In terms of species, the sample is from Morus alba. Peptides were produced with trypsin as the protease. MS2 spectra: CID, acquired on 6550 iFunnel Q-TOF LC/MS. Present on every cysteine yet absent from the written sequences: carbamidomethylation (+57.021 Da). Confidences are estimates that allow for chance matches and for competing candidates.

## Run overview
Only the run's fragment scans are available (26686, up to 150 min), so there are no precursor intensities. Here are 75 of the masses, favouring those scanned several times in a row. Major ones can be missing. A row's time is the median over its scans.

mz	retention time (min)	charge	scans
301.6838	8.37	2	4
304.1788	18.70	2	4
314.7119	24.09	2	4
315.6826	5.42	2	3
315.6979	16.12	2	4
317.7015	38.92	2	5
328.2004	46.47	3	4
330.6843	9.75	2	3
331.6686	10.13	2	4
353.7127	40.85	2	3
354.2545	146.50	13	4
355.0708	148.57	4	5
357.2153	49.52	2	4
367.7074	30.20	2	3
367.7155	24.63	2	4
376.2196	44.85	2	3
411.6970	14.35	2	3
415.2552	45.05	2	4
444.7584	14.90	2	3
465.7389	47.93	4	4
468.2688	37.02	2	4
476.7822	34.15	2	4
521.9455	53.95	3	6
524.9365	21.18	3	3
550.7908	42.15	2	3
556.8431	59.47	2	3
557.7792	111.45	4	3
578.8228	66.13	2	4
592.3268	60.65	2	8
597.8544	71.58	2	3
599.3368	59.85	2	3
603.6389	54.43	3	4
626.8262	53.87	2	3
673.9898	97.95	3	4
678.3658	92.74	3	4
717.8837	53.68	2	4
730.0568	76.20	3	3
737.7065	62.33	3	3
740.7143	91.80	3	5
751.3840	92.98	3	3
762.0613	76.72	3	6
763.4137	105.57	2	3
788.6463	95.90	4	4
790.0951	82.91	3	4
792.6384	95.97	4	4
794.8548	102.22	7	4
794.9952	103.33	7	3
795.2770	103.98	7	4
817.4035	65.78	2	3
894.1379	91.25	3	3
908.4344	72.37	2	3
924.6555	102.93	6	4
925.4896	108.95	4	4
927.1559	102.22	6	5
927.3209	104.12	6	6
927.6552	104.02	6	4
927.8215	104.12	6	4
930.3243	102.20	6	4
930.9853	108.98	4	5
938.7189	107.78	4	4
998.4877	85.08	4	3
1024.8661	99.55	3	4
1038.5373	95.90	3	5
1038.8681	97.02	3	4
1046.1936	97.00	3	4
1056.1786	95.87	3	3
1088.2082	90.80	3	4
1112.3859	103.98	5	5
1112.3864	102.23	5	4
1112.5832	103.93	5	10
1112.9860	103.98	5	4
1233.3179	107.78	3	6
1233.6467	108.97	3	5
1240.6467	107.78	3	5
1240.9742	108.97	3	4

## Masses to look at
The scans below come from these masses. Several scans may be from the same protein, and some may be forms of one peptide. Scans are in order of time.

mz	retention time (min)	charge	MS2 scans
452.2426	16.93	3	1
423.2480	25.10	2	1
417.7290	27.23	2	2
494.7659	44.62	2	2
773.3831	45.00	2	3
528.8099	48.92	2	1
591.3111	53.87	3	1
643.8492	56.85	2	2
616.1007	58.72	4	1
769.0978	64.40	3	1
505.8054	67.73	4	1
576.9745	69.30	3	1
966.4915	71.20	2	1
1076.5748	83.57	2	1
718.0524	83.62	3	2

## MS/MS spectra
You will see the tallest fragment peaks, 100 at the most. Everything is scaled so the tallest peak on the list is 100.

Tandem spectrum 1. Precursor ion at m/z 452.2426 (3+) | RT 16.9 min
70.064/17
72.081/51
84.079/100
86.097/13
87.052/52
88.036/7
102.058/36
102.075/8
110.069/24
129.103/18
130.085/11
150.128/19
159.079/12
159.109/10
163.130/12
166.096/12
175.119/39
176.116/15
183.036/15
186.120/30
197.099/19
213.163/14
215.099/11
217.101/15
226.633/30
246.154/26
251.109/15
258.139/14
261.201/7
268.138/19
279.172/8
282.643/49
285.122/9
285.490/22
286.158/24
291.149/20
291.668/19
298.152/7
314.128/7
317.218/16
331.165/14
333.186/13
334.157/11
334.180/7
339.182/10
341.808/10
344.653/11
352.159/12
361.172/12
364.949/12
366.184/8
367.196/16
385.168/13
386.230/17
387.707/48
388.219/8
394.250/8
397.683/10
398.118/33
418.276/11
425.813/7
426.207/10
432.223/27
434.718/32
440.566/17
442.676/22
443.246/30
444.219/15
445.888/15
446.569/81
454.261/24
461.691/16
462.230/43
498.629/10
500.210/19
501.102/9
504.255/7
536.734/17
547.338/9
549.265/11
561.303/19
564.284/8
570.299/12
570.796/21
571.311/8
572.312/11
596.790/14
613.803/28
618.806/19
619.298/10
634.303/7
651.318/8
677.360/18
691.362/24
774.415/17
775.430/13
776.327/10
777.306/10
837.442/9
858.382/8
Match: KSVHEPMQTGLK, probability 95%
Protein: ATP synthase subunit alpha (atp1, A0A411GRW3, Morus notabilis)
Peaks accounted for: P immonium (70.06), V immonium (72.08), L/I immonium (86.10), H immonium (110.07), y1-H2O (129.10), y1-NH3 (130.09), y3^2 (159.11), b4^2 (226.63), b5-NH3^2 (282.64), b5^2 (291.15), y3 (317.22), b6-NH3^2 (331.17), y6^2 (339.18), y7^2 (387.71), p-NH3^3 (446.57), y10-H2O^2 (561.30), b5-NH3 (564.28), y10^2 (570.30), y11^2 (613.80), y6 (677.36), y7 (774.42)

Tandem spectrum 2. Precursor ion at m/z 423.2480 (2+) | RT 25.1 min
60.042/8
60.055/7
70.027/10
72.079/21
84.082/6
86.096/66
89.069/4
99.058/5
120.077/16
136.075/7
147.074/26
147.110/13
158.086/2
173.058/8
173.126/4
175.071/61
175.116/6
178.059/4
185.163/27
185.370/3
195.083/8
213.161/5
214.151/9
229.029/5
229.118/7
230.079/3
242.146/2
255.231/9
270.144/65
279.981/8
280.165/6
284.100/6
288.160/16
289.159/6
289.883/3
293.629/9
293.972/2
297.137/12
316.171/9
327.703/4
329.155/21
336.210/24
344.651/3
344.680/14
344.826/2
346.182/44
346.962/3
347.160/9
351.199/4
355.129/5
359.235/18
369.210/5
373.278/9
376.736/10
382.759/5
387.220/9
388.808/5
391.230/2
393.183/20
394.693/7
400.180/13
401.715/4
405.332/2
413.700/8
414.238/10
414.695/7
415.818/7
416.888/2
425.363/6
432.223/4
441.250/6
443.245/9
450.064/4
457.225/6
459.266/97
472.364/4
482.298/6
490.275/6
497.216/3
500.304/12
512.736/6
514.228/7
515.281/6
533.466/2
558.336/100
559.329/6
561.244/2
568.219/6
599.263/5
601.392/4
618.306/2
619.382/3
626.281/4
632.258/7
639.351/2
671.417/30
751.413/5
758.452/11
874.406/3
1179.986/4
Match: SSLVIGNR, probability 99%
Protein: MaUSP1-like protein (A0A9E8MGS8, Morus alba)
Peaks accounted for: V immonium (72.08), L/I immonium (86.10), a2 (147.07), b2 (175.07), y1 (175.12), int LV-CO (185.16), int LV (213.16), b3-H2O (270.14), b3 (288.16), y2 (289.16), y6-NH3^2 (327.70), y3-NH3 (329.16), y6^2 (336.21), y3 (346.18), b4-H2O (369.21), b4 (387.22), p-H2O^2 (414.24), y4 (459.27), b5-H2O (482.30), b5 (500.30), y5 (558.34), y6 (671.42), y7 (758.45)

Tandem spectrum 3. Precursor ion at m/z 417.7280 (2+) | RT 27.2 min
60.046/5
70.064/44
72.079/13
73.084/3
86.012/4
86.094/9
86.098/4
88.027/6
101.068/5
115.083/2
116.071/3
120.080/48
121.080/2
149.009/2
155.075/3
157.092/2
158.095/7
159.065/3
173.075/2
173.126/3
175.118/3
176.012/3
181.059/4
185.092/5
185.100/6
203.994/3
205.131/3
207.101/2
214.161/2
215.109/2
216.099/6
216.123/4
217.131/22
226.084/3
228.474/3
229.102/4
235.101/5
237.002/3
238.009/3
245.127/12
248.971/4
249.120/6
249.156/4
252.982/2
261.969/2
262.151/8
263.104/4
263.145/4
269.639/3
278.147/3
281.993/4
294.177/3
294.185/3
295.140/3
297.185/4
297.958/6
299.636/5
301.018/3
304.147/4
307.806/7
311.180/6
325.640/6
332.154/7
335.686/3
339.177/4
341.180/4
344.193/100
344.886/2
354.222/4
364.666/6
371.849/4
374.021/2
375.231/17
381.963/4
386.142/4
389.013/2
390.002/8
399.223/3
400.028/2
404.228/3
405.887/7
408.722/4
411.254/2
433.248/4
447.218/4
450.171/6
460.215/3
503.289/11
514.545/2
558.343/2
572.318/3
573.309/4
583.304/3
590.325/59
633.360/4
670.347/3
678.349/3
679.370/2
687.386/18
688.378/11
Match: FPSQLSR, probability 98%
Protein: SHSP domain-containing protein (L484_000756, W9R7P7, Morus notabilis)
Peaks accounted for: P immonium (70.06), L/I immonium (86.10), F immonium (120.08), y1-NH3 (158.10), y1 (175.12), int PS (185.09), a2 (217.13), b2 (245.13), y2 (262.15), b3 (332.15), y6^2 (344.19), y3 (375.23), p-H2O^2 (408.72), b4 (460.22), y4 (503.29), y5-H2O (572.32), b5 (573.31), y5 (590.33), y6-NH3 (670.35), y6 (687.39)

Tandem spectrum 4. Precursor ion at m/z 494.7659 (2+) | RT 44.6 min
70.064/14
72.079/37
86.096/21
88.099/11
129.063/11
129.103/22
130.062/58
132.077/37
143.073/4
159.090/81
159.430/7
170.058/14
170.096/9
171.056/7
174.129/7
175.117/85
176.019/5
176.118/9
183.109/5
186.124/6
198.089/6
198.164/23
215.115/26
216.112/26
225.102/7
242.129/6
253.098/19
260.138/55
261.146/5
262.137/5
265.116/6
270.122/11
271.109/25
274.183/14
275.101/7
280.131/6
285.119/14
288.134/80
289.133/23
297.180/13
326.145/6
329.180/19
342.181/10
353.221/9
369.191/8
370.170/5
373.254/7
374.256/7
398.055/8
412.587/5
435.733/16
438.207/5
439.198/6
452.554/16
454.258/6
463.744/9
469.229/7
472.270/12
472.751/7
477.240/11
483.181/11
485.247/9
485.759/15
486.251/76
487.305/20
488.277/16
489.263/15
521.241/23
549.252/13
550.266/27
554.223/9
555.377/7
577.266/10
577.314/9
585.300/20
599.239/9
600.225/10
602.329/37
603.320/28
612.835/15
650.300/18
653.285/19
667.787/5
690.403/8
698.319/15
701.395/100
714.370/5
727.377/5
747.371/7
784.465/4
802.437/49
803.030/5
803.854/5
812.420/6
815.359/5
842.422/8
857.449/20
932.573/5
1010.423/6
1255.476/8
Match: WTVDNVVR, probability 99%
Protein: MaUSP1-like protein (A0A9E8MGS8, Morus alba)
Peaks accounted for: V immonium (72.08), W immonium (159.09), y1 (175.12), y1 isotope (176.12), a2 (260.14), b2-H2O (270.12), y2 (274.18), b2 (288.13), b3-H2O (369.19), y3 (373.25), p-H2O^2 (485.76), p-NH3^2 (486.25), y4 (487.31), y5-NH3 (585.30), b5-NH3 (599.24), y5 (602.33), b6-NH3 (698.32), y6 (701.40), y7 (802.44)

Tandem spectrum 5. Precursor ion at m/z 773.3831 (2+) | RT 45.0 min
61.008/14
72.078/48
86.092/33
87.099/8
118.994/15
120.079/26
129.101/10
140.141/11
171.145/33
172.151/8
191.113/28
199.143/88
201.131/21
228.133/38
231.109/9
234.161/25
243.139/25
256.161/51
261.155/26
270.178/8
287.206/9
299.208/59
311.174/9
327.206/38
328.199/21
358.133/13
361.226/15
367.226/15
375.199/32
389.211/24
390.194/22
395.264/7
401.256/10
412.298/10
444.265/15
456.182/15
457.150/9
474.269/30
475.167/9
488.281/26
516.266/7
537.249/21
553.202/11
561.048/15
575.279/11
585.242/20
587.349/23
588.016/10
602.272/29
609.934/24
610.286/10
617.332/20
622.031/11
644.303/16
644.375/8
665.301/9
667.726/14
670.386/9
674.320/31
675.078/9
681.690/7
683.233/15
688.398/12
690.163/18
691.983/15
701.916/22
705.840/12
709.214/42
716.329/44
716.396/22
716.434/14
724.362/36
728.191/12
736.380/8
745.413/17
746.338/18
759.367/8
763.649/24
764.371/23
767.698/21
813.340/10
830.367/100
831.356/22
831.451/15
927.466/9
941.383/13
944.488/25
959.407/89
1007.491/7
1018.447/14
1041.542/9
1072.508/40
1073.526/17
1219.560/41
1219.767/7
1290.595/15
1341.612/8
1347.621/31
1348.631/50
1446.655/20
Match: VVGAFLEGGNPDENK, probability 99%
Protein: monodehydroascorbate reductase (NADH) (L484_013778, W9QI51, Morus notabilis)
Peaks accounted for: V immonium (72.08), F immonium (120.08), y1-H2O (129.10), b2 (199.14), int VGA (228.13), b3 (256.16), y2 (261.16), a4 (299.21), b4 (327.21), y3 (390.19), b5 (474.27), y5-NH3 (585.24), b6 (587.35), y5 (602.27), y11^2 (610.29), y13-H2O^2 (665.30), y13^2 (674.32), y6 (716.33), b7 (716.40), p-H2O^2 (764.37), y8-NH3 (813.34), y8 (830.37), b10-NH3 (927.47), y9-H2O (941.38), b10 (944.49), y9 (959.41), b11 (1041.54), y10 (1072.51), y11 (1219.56), y12 (1290.60), y13 (1347.62), y13 isotope (1348.63)

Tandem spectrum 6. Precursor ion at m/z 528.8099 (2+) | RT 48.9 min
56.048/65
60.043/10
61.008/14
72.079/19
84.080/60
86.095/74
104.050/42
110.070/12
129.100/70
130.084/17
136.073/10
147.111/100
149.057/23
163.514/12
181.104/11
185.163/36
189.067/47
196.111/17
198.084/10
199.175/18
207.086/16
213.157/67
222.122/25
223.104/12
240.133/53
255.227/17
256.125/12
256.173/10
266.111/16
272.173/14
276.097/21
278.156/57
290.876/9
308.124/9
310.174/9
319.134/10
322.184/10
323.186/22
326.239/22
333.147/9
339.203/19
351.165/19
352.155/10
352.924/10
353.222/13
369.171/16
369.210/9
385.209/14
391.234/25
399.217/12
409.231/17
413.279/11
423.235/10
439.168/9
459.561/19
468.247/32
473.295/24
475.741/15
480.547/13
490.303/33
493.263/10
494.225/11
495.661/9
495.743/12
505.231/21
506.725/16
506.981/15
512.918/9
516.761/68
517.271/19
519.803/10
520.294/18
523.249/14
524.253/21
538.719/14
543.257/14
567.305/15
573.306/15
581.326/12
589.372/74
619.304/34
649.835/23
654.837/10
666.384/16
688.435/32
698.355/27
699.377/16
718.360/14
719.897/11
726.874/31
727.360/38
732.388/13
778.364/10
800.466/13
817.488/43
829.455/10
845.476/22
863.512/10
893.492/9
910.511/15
Match: (pyro)-QKEVVVLMK, probability 99%
Protein: MaUSP1-like protein (A0A9E8MGS8, Morus alba)
Peaks accounted for: V immonium (72.08), K-NH3 immonium (84.08), L/I immonium (86.10), M immonium (104.05), y1-NH3 (130.08), y1 (147.11), b2-H2O (222.12), b2-NH3 (223.10), b2 (240.13), y2 (278.16), b3-H2O (351.17), b3-NH3 (352.16), b3 (369.17), y3 (391.23), b4 (468.25), y8^2 (473.30), y4 (490.30), p-H2O^2 (519.80), p-NH3^2 (520.29), b5 (567.31), y5 (589.37), b6 (666.38), y6 (688.44), y7-NH3 (800.47), y7 (817.49), b8-NH3 (893.49), b8 (910.51)

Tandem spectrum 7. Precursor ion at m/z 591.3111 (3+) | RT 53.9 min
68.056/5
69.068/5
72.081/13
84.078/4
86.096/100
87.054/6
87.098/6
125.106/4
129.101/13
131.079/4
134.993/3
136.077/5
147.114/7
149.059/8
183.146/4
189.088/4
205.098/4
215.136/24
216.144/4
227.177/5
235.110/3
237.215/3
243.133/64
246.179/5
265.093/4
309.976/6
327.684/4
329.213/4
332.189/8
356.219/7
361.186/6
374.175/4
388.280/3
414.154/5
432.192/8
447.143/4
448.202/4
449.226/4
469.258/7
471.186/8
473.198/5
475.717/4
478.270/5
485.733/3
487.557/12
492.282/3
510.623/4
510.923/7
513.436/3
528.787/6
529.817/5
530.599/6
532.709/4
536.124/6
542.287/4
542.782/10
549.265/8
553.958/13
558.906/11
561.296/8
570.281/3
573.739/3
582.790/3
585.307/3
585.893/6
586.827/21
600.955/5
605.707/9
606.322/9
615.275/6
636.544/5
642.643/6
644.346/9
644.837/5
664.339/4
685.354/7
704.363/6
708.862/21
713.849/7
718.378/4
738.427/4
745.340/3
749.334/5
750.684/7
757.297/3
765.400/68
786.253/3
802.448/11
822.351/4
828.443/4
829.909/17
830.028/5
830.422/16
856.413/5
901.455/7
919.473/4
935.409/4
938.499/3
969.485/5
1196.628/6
Match: IEIEDDRVLQISGER, probability 99%
Protein: SHSP domain-containing protein (L484_000756, W9R7P7, Morus notabilis)
Peaks accounted for: V immonium (72.08), L/I immonium (86.10), L/I immonium isotope (87.10), a2 (215.14), b2 (243.13), b3 (356.22), y3 (361.19), b9^2 (542.29), y5 (561.30), p-H2O^3 (585.31), y10^2 (586.83), b10^2 (606.32), y11^2 (644.35), y12^2 (708.86), y13^2 (765.40), y7 (802.45), y14^2 (829.91)

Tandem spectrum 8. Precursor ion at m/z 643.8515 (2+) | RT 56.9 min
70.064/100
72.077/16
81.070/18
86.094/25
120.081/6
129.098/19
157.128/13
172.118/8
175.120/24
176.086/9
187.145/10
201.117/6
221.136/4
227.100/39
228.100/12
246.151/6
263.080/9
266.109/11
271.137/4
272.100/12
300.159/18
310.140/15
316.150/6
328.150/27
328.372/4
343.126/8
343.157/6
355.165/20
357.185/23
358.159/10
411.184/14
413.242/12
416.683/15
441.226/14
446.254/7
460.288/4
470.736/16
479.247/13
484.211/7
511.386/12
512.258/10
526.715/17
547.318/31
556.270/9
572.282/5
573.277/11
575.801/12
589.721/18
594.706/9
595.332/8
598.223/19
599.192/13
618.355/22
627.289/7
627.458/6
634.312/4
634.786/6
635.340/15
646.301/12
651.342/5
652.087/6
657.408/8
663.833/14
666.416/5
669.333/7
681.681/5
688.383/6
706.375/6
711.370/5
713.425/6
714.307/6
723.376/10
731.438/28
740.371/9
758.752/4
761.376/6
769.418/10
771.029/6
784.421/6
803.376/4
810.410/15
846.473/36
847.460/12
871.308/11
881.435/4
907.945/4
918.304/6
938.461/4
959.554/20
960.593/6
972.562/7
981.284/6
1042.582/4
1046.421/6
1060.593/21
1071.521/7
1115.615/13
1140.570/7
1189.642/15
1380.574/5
Match: PETLDIASTIAR, probability 99%
Protein: MaUSP1-like protein (A0A9E8MGS8, Morus alba)
Peaks accounted for: P immonium (70.06), L/I immonium (86.09), y1 (175.12), b2 (227.10), y2 (246.15), a3 (300.16), b3-H2O (310.14), b3 (328.15), b4 (441.23), y4 (460.29), y5 (547.32), b5 (556.27), y11^2 (595.33), y6 (618.36), p-NH3^2 (635.34), b6-H2O (651.34), b6 (669.33), y7-H2O (713.43), y7 (731.44), b7 (740.37), y8 (846.47), y9 (959.55), y10-H2O (1042.58), y10 (1060.59), y11 (1189.64)

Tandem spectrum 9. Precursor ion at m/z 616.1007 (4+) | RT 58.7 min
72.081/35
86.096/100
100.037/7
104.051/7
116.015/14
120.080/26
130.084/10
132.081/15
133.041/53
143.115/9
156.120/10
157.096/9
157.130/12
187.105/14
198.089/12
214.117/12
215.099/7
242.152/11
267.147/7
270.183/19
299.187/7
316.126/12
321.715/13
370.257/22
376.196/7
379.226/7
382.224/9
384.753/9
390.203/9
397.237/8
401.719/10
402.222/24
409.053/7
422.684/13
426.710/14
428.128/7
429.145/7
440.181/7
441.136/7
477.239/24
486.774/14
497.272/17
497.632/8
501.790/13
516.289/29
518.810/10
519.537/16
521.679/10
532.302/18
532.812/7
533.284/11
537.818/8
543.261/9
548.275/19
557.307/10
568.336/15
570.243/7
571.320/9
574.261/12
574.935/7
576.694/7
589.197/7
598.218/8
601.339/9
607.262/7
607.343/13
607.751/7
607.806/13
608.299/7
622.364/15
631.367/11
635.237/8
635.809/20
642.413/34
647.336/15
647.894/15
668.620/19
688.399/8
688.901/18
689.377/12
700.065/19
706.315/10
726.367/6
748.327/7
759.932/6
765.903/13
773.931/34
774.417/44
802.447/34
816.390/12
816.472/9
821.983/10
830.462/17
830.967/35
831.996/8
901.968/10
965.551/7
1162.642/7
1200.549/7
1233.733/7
Match: RVILGSVSNHVVNNGLCPVTVVK, probability 90%
Protein: MaUSP1-like protein (A0A9E8MGS8, Morus alba)
Peaks accounted for: V immonium (72.08), L/I immonium (86.10), b2-NH3^2 (120.08), y1-NH3 (130.08), C(cam) immonium (133.04), b5^2 (270.18), y6^2 (321.72), y7^2 (401.72), y9^2 (486.77), b14^3 (497.27), b15^3 (516.29), b10^2 (532.30), b12-H2O^2 (622.36), b12^2 (631.37), y6 (642.41), b13^2 (688.40), b15^2 (773.93), y7 (802.45), b16^2 (830.46), b17-NH3^2 (901.97), b11 (1162.64)

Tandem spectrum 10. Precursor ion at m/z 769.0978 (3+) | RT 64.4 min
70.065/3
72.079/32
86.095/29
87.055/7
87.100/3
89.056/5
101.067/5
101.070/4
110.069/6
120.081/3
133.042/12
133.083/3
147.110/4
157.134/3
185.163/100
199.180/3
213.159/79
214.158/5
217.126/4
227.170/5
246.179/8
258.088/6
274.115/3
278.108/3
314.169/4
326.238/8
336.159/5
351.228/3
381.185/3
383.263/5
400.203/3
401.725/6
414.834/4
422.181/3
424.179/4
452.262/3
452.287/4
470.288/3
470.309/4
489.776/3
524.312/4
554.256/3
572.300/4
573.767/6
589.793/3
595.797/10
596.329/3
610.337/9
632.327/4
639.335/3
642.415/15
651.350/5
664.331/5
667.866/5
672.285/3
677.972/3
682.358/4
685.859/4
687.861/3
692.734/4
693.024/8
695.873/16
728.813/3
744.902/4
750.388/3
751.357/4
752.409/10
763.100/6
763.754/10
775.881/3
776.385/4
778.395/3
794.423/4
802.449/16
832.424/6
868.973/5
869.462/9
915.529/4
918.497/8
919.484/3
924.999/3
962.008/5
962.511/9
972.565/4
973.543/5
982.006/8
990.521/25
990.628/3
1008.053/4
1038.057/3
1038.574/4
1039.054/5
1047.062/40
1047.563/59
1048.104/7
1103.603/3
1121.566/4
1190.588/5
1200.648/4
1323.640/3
Against scan 9, this peptide measures about 156.10 Da lighter. Recurring here: scan 9's y6, y7 and y7^2. Moved by the same mass, divided by the ion's charge: scan 9's b13^2 to 610.34 (b12^2 here), b15^2 to 695.87 (b14^2 here), b16^2 to 752.41 (b15^2 here).
Match: VILGSVSNHVVNNGLCPVTVVK, probability 99%
Protein: MaUSP1-like protein (A0A9E8MGS8, Morus alba)
Peaks accounted for: P immonium (70.07), V immonium (72.08), L/I immonium (86.10), N immonium (87.06), H immonium (110.07), C(cam) immonium (133.04), y1 (147.11), a2 (185.16), b2 (213.16), y2 (246.18), int CP (258.09), b3 (326.24), b4 (383.26), y7^2 (401.73), b5-H2O (452.29), b12^2 (610.34), y6 (642.42), b14^2 (695.87), b15^2 (752.41), p-H2O^3 (763.10), y7 (802.45), b16^2 (832.42), y16^2 (868.97), y8 (915.53), y17^2 (918.50), y18^2 (962.01), y18^2 isotope (962.51), y9 (972.57), y19-NH3^2 (982.01), y19^2 (990.52), y20-H2O^2 (1038.06), y20^2 (1047.06), y20^2 isotope (1047.56), y21^2 (1103.60), y11 (1200.65)

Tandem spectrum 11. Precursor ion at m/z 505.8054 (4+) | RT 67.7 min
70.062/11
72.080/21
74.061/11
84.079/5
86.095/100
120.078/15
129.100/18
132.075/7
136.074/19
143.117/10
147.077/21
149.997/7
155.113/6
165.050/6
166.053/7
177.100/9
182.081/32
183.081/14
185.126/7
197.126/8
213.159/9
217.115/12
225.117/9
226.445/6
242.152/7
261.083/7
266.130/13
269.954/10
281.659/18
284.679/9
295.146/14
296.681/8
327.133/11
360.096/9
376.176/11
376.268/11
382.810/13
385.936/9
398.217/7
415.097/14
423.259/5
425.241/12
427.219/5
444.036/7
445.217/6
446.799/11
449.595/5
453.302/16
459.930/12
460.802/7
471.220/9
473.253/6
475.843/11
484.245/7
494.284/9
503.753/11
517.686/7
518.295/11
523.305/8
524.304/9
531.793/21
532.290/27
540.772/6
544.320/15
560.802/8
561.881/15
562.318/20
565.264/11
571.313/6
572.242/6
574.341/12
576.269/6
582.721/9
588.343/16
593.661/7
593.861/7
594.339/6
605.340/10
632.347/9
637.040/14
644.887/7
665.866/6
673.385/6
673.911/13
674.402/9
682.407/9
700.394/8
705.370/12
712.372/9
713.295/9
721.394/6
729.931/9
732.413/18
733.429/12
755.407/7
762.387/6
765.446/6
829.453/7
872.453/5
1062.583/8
Match: LKNHVELVELLGIADTKK, probability 90%
Protein: serine--tRNA ligase (L484_001167, W9RWJ2, Morus notabilis)
Peaks accounted for: V immonium (72.08), y1^2 (74.06), K-NH3 immonium (84.08), L/I immonium (86.10), y1-H2O (129.10), y5^2 (281.66), b5^2 (296.68), y8^2 (423.26), b9^2 (531.79), b9^2 isotope (532.29), y10^2 (544.32), y5 (562.32), b5-H2O (574.34), b10^2 (588.34), y16^3 (593.66), y11^2 (593.86), b11^2 (644.89), b12^2 (673.39), b6 (721.39), b13^2 (729.93), y7 (732.41), b14^2 (765.45), b9 (1062.58)

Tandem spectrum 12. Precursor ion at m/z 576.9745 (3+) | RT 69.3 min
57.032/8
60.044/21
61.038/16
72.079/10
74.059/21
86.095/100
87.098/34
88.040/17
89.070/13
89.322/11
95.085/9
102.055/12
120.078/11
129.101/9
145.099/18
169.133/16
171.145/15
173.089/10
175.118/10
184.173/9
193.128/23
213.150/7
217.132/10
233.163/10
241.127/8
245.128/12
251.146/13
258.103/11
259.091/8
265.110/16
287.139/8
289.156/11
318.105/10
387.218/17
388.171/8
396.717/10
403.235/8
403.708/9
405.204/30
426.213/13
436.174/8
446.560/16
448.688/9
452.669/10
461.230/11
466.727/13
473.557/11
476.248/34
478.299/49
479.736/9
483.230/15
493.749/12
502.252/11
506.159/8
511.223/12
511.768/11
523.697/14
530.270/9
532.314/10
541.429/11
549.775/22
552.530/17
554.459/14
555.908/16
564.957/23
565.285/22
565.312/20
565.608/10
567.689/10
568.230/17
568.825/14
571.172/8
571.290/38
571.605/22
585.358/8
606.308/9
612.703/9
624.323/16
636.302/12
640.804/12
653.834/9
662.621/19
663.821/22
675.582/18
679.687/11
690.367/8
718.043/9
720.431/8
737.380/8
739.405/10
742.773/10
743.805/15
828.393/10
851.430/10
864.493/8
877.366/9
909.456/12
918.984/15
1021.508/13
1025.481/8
Match: (pyro)-QYVHLLNSTLTATER, probability 90%
Protein: serine--tRNA ligase (L484_001167, W9RWJ2, Morus notabilis)
Peaks accounted for: S immonium (60.04), V immonium (72.08), T immonium (74.06), L/I immonium (86.10), E immonium (102.06), y1 (175.12), y2-NH3 (287.14), y5^2 (289.16), y7-H2O^2 (387.22), y3 (405.20), b7^2 (426.21), b8-NH3^2 (461.23), y4 (476.25), a4 (483.23), b4 (511.22), p-NH3^3 (571.29), b5-H2O (606.31), b5 (624.32), b12-H2O^2 (653.83), y6 (690.37), b6 (737.38), b7 (851.43), b9-H2O (1021.51)

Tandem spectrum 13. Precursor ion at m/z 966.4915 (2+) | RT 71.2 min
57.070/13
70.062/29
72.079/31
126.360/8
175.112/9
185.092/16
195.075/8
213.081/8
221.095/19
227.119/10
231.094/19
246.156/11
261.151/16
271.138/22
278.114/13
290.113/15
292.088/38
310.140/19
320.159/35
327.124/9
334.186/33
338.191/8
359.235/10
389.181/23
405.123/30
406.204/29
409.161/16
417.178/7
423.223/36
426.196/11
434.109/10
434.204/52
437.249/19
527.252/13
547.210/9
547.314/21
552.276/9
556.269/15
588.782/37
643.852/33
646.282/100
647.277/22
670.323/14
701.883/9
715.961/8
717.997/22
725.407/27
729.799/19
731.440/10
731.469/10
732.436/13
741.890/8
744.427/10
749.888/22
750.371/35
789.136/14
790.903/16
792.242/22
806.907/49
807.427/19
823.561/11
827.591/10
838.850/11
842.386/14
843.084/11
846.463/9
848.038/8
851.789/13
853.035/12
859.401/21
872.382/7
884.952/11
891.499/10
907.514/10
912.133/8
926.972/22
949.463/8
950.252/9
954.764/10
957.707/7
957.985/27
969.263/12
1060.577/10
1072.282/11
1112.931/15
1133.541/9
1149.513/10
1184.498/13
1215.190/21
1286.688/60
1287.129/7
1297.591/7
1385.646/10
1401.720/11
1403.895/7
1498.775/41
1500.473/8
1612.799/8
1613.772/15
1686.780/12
Relative to scan 8, this peptide measures about 645.28 Da heavier. Shared peaks include that scan's y2, y5, y7 and y8. Moved by the same mass: that scan's b2 to 872.38 (b8 here), b7 to 1385.65 (b13 here).
Match: YGVNPDPETLDIASTIAR, probability 99%
Protein: MaUSP1-like protein (A0A9E8MGS8, Morus alba)
Peaks accounted for: V immonium (72.08), b2 (221.10), y2 (246.16), int GVN (271.14), int PDP (310.14), b3 (320.16), y3 (359.24), a4 (406.20), b4-NH3 (417.18), int VNPD (426.20), b4 (434.20), y5 (547.31), y12^2 (643.85), b6 (646.28), y7 (731.44), y14^2 (749.89), y15^2 (806.91), y8 (846.46), b8 (872.38), y17^2 (884.95), p-NH3^2 (957.99), b11-NH3 (1184.50), y12 (1286.69), b12-NH3 (1297.59), b13 (1385.65), y13 (1401.72), y14 (1498.78), y15 (1612.80)

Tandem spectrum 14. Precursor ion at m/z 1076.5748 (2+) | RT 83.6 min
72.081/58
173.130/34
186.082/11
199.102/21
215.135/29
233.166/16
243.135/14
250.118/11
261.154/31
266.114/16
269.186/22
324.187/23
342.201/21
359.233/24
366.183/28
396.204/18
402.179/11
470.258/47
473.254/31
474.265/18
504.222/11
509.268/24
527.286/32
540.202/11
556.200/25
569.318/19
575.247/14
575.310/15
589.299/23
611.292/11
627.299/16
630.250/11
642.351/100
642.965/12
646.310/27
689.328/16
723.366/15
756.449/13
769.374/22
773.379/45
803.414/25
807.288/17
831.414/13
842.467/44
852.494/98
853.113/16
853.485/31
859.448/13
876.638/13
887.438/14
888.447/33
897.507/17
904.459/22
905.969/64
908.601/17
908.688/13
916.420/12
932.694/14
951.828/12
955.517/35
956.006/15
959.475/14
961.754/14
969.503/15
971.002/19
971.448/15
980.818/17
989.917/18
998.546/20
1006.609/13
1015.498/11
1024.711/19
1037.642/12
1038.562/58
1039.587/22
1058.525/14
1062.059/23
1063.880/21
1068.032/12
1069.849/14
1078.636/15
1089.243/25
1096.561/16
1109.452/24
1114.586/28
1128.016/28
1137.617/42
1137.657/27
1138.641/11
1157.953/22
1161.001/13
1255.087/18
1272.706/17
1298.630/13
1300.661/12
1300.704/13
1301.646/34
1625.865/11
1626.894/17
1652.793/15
Match: EIVQGPYEVVWPLPANVNK, probability 99%
Protein: SHSP domain-containing protein (L484_020098, W9RLQ2, Morus notabilis)
Peaks accounted for: V immonium (72.08), a2 (215.14), b2 (243.14), y2 (261.15), b3-H2O (324.19), b3 (342.20), b4 (470.26), y4 (474.27), b5-H2O (509.27), b5 (527.29), y10^2 (569.32), y6 (642.35), b7-H2O (769.37), y8 (852.49), y16^2 (905.97), y17^2 (955.52), b9 (1015.50), y9 (1038.56), b10-H2O (1096.56), b10 (1114.59), y10 (1137.66), b11 (1300.66), y14 (1625.87)

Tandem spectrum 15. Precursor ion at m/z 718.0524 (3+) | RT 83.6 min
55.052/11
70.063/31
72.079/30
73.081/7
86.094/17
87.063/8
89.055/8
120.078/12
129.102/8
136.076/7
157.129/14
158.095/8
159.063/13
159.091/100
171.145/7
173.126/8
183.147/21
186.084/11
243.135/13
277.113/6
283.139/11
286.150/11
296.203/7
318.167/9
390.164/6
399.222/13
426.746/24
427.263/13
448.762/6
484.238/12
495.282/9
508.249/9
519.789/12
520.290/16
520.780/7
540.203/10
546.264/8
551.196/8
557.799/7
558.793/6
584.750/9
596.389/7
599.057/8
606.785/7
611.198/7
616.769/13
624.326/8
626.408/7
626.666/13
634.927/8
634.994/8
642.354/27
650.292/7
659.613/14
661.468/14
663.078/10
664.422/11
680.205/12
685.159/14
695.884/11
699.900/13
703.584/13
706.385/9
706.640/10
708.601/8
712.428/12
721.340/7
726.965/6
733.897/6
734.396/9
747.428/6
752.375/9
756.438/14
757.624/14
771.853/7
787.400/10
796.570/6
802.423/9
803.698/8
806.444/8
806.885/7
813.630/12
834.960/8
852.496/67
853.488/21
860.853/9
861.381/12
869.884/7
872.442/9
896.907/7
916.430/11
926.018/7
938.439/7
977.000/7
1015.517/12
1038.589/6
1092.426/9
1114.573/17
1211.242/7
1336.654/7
The same neutral mass as scan 14, in a different charge state and at about the same time. The peaks in common include that scan's b2, b9, b10, y6 and y8.
Match: EIVQGPYEVVWPLPANVNK, probability 90%
Protein: SHSP domain-containing protein (L484_020098, W9RLQ2, Morus notabilis)
Peaks accounted for: P immonium (70.06), V immonium (72.08), L/I immonium (86.09), y1-H2O (129.10), Y immonium (136.08), W immonium (159.09), b2 (243.14), int QGP (283.14), int PYE (390.16), y8^2 (426.75), y9^2 (519.79), b6 (624.33), y6 (642.35), b7 (787.40), y8 (852.50), b8 (916.43), b9 (1015.52), y9 (1038.59), b10 (1114.57)

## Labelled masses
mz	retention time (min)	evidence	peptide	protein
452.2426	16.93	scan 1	KSVHEPMQTGLK	atp1
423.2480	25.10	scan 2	SSLVIGNR	MaUSP1-like protein (A0A9E8MGS8)
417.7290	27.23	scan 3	FPSQLSR	SHSP domain-containing protein (W9R7P7)
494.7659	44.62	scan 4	WTVDNVVR	MaUSP1-like protein (A0A9E8MGS8)
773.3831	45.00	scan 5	VVGAFLEGGNPDENK	monodehydroascorbate reductase (NADH) (W9QI51)
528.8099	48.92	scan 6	(pyro)-QKEVVVLMK	MaUSP1-like protein (A0A9E8MGS8)
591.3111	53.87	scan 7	IEIEDDRVLQISGER	SHSP domain-containing protein (W9R7P7)
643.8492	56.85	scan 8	PETLDIASTIAR	MaUSP1-like protein (A0A9E8MGS8)
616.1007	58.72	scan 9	RVILGSVSNHVVNNGLCPVTVVK	MaUSP1-like protein (A0A9E8MGS8)
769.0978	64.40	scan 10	VILGSVSNHVVNNGLCPVTVVK	MaUSP1-like protein (A0A9E8MGS8)
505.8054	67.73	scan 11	LKNHVELVELLGIADTKK	serine--tRNA ligase (W9RWJ2)
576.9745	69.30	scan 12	(pyro)-QYVHLLNSTLTATER	serine--tRNA ligase (W9RWJ2)
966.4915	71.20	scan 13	YGVNPDPETLDIASTIAR	MaUSP1-like protein (A0A9E8MGS8)
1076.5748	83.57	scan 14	EIVQGPYEVVWPLPANVNK	SHSP domain-containing protein (W9RLQ2)
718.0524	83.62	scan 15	EIVQGPYEVVWPLPANVNK	SHSP domain-containing protein (W9RLQ2)

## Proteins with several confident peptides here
- Scans 2, 4, 6, 8, 9, 10 and 13: 7 peptides of MaUSP1-like protein (A0A9E8MGS8, Morus alba). These scans cover residues 23-30, 75-101, 121-128 and 135-157 of its 166 residues.
- Scans 3 and 7: 2 peptides of SHSP domain-containing protein (L484_000756, W9R7P7, Morus notabilis). These scans cover residues 35-41 and 76-90 of its 156 residues.
- Scans 11 and 12: 2 peptides of serine--tRNA ligase (L484_001167, W9RWJ2, Morus notabilis). These scans cover residues 140-157 and 385-399 of its 447 residues.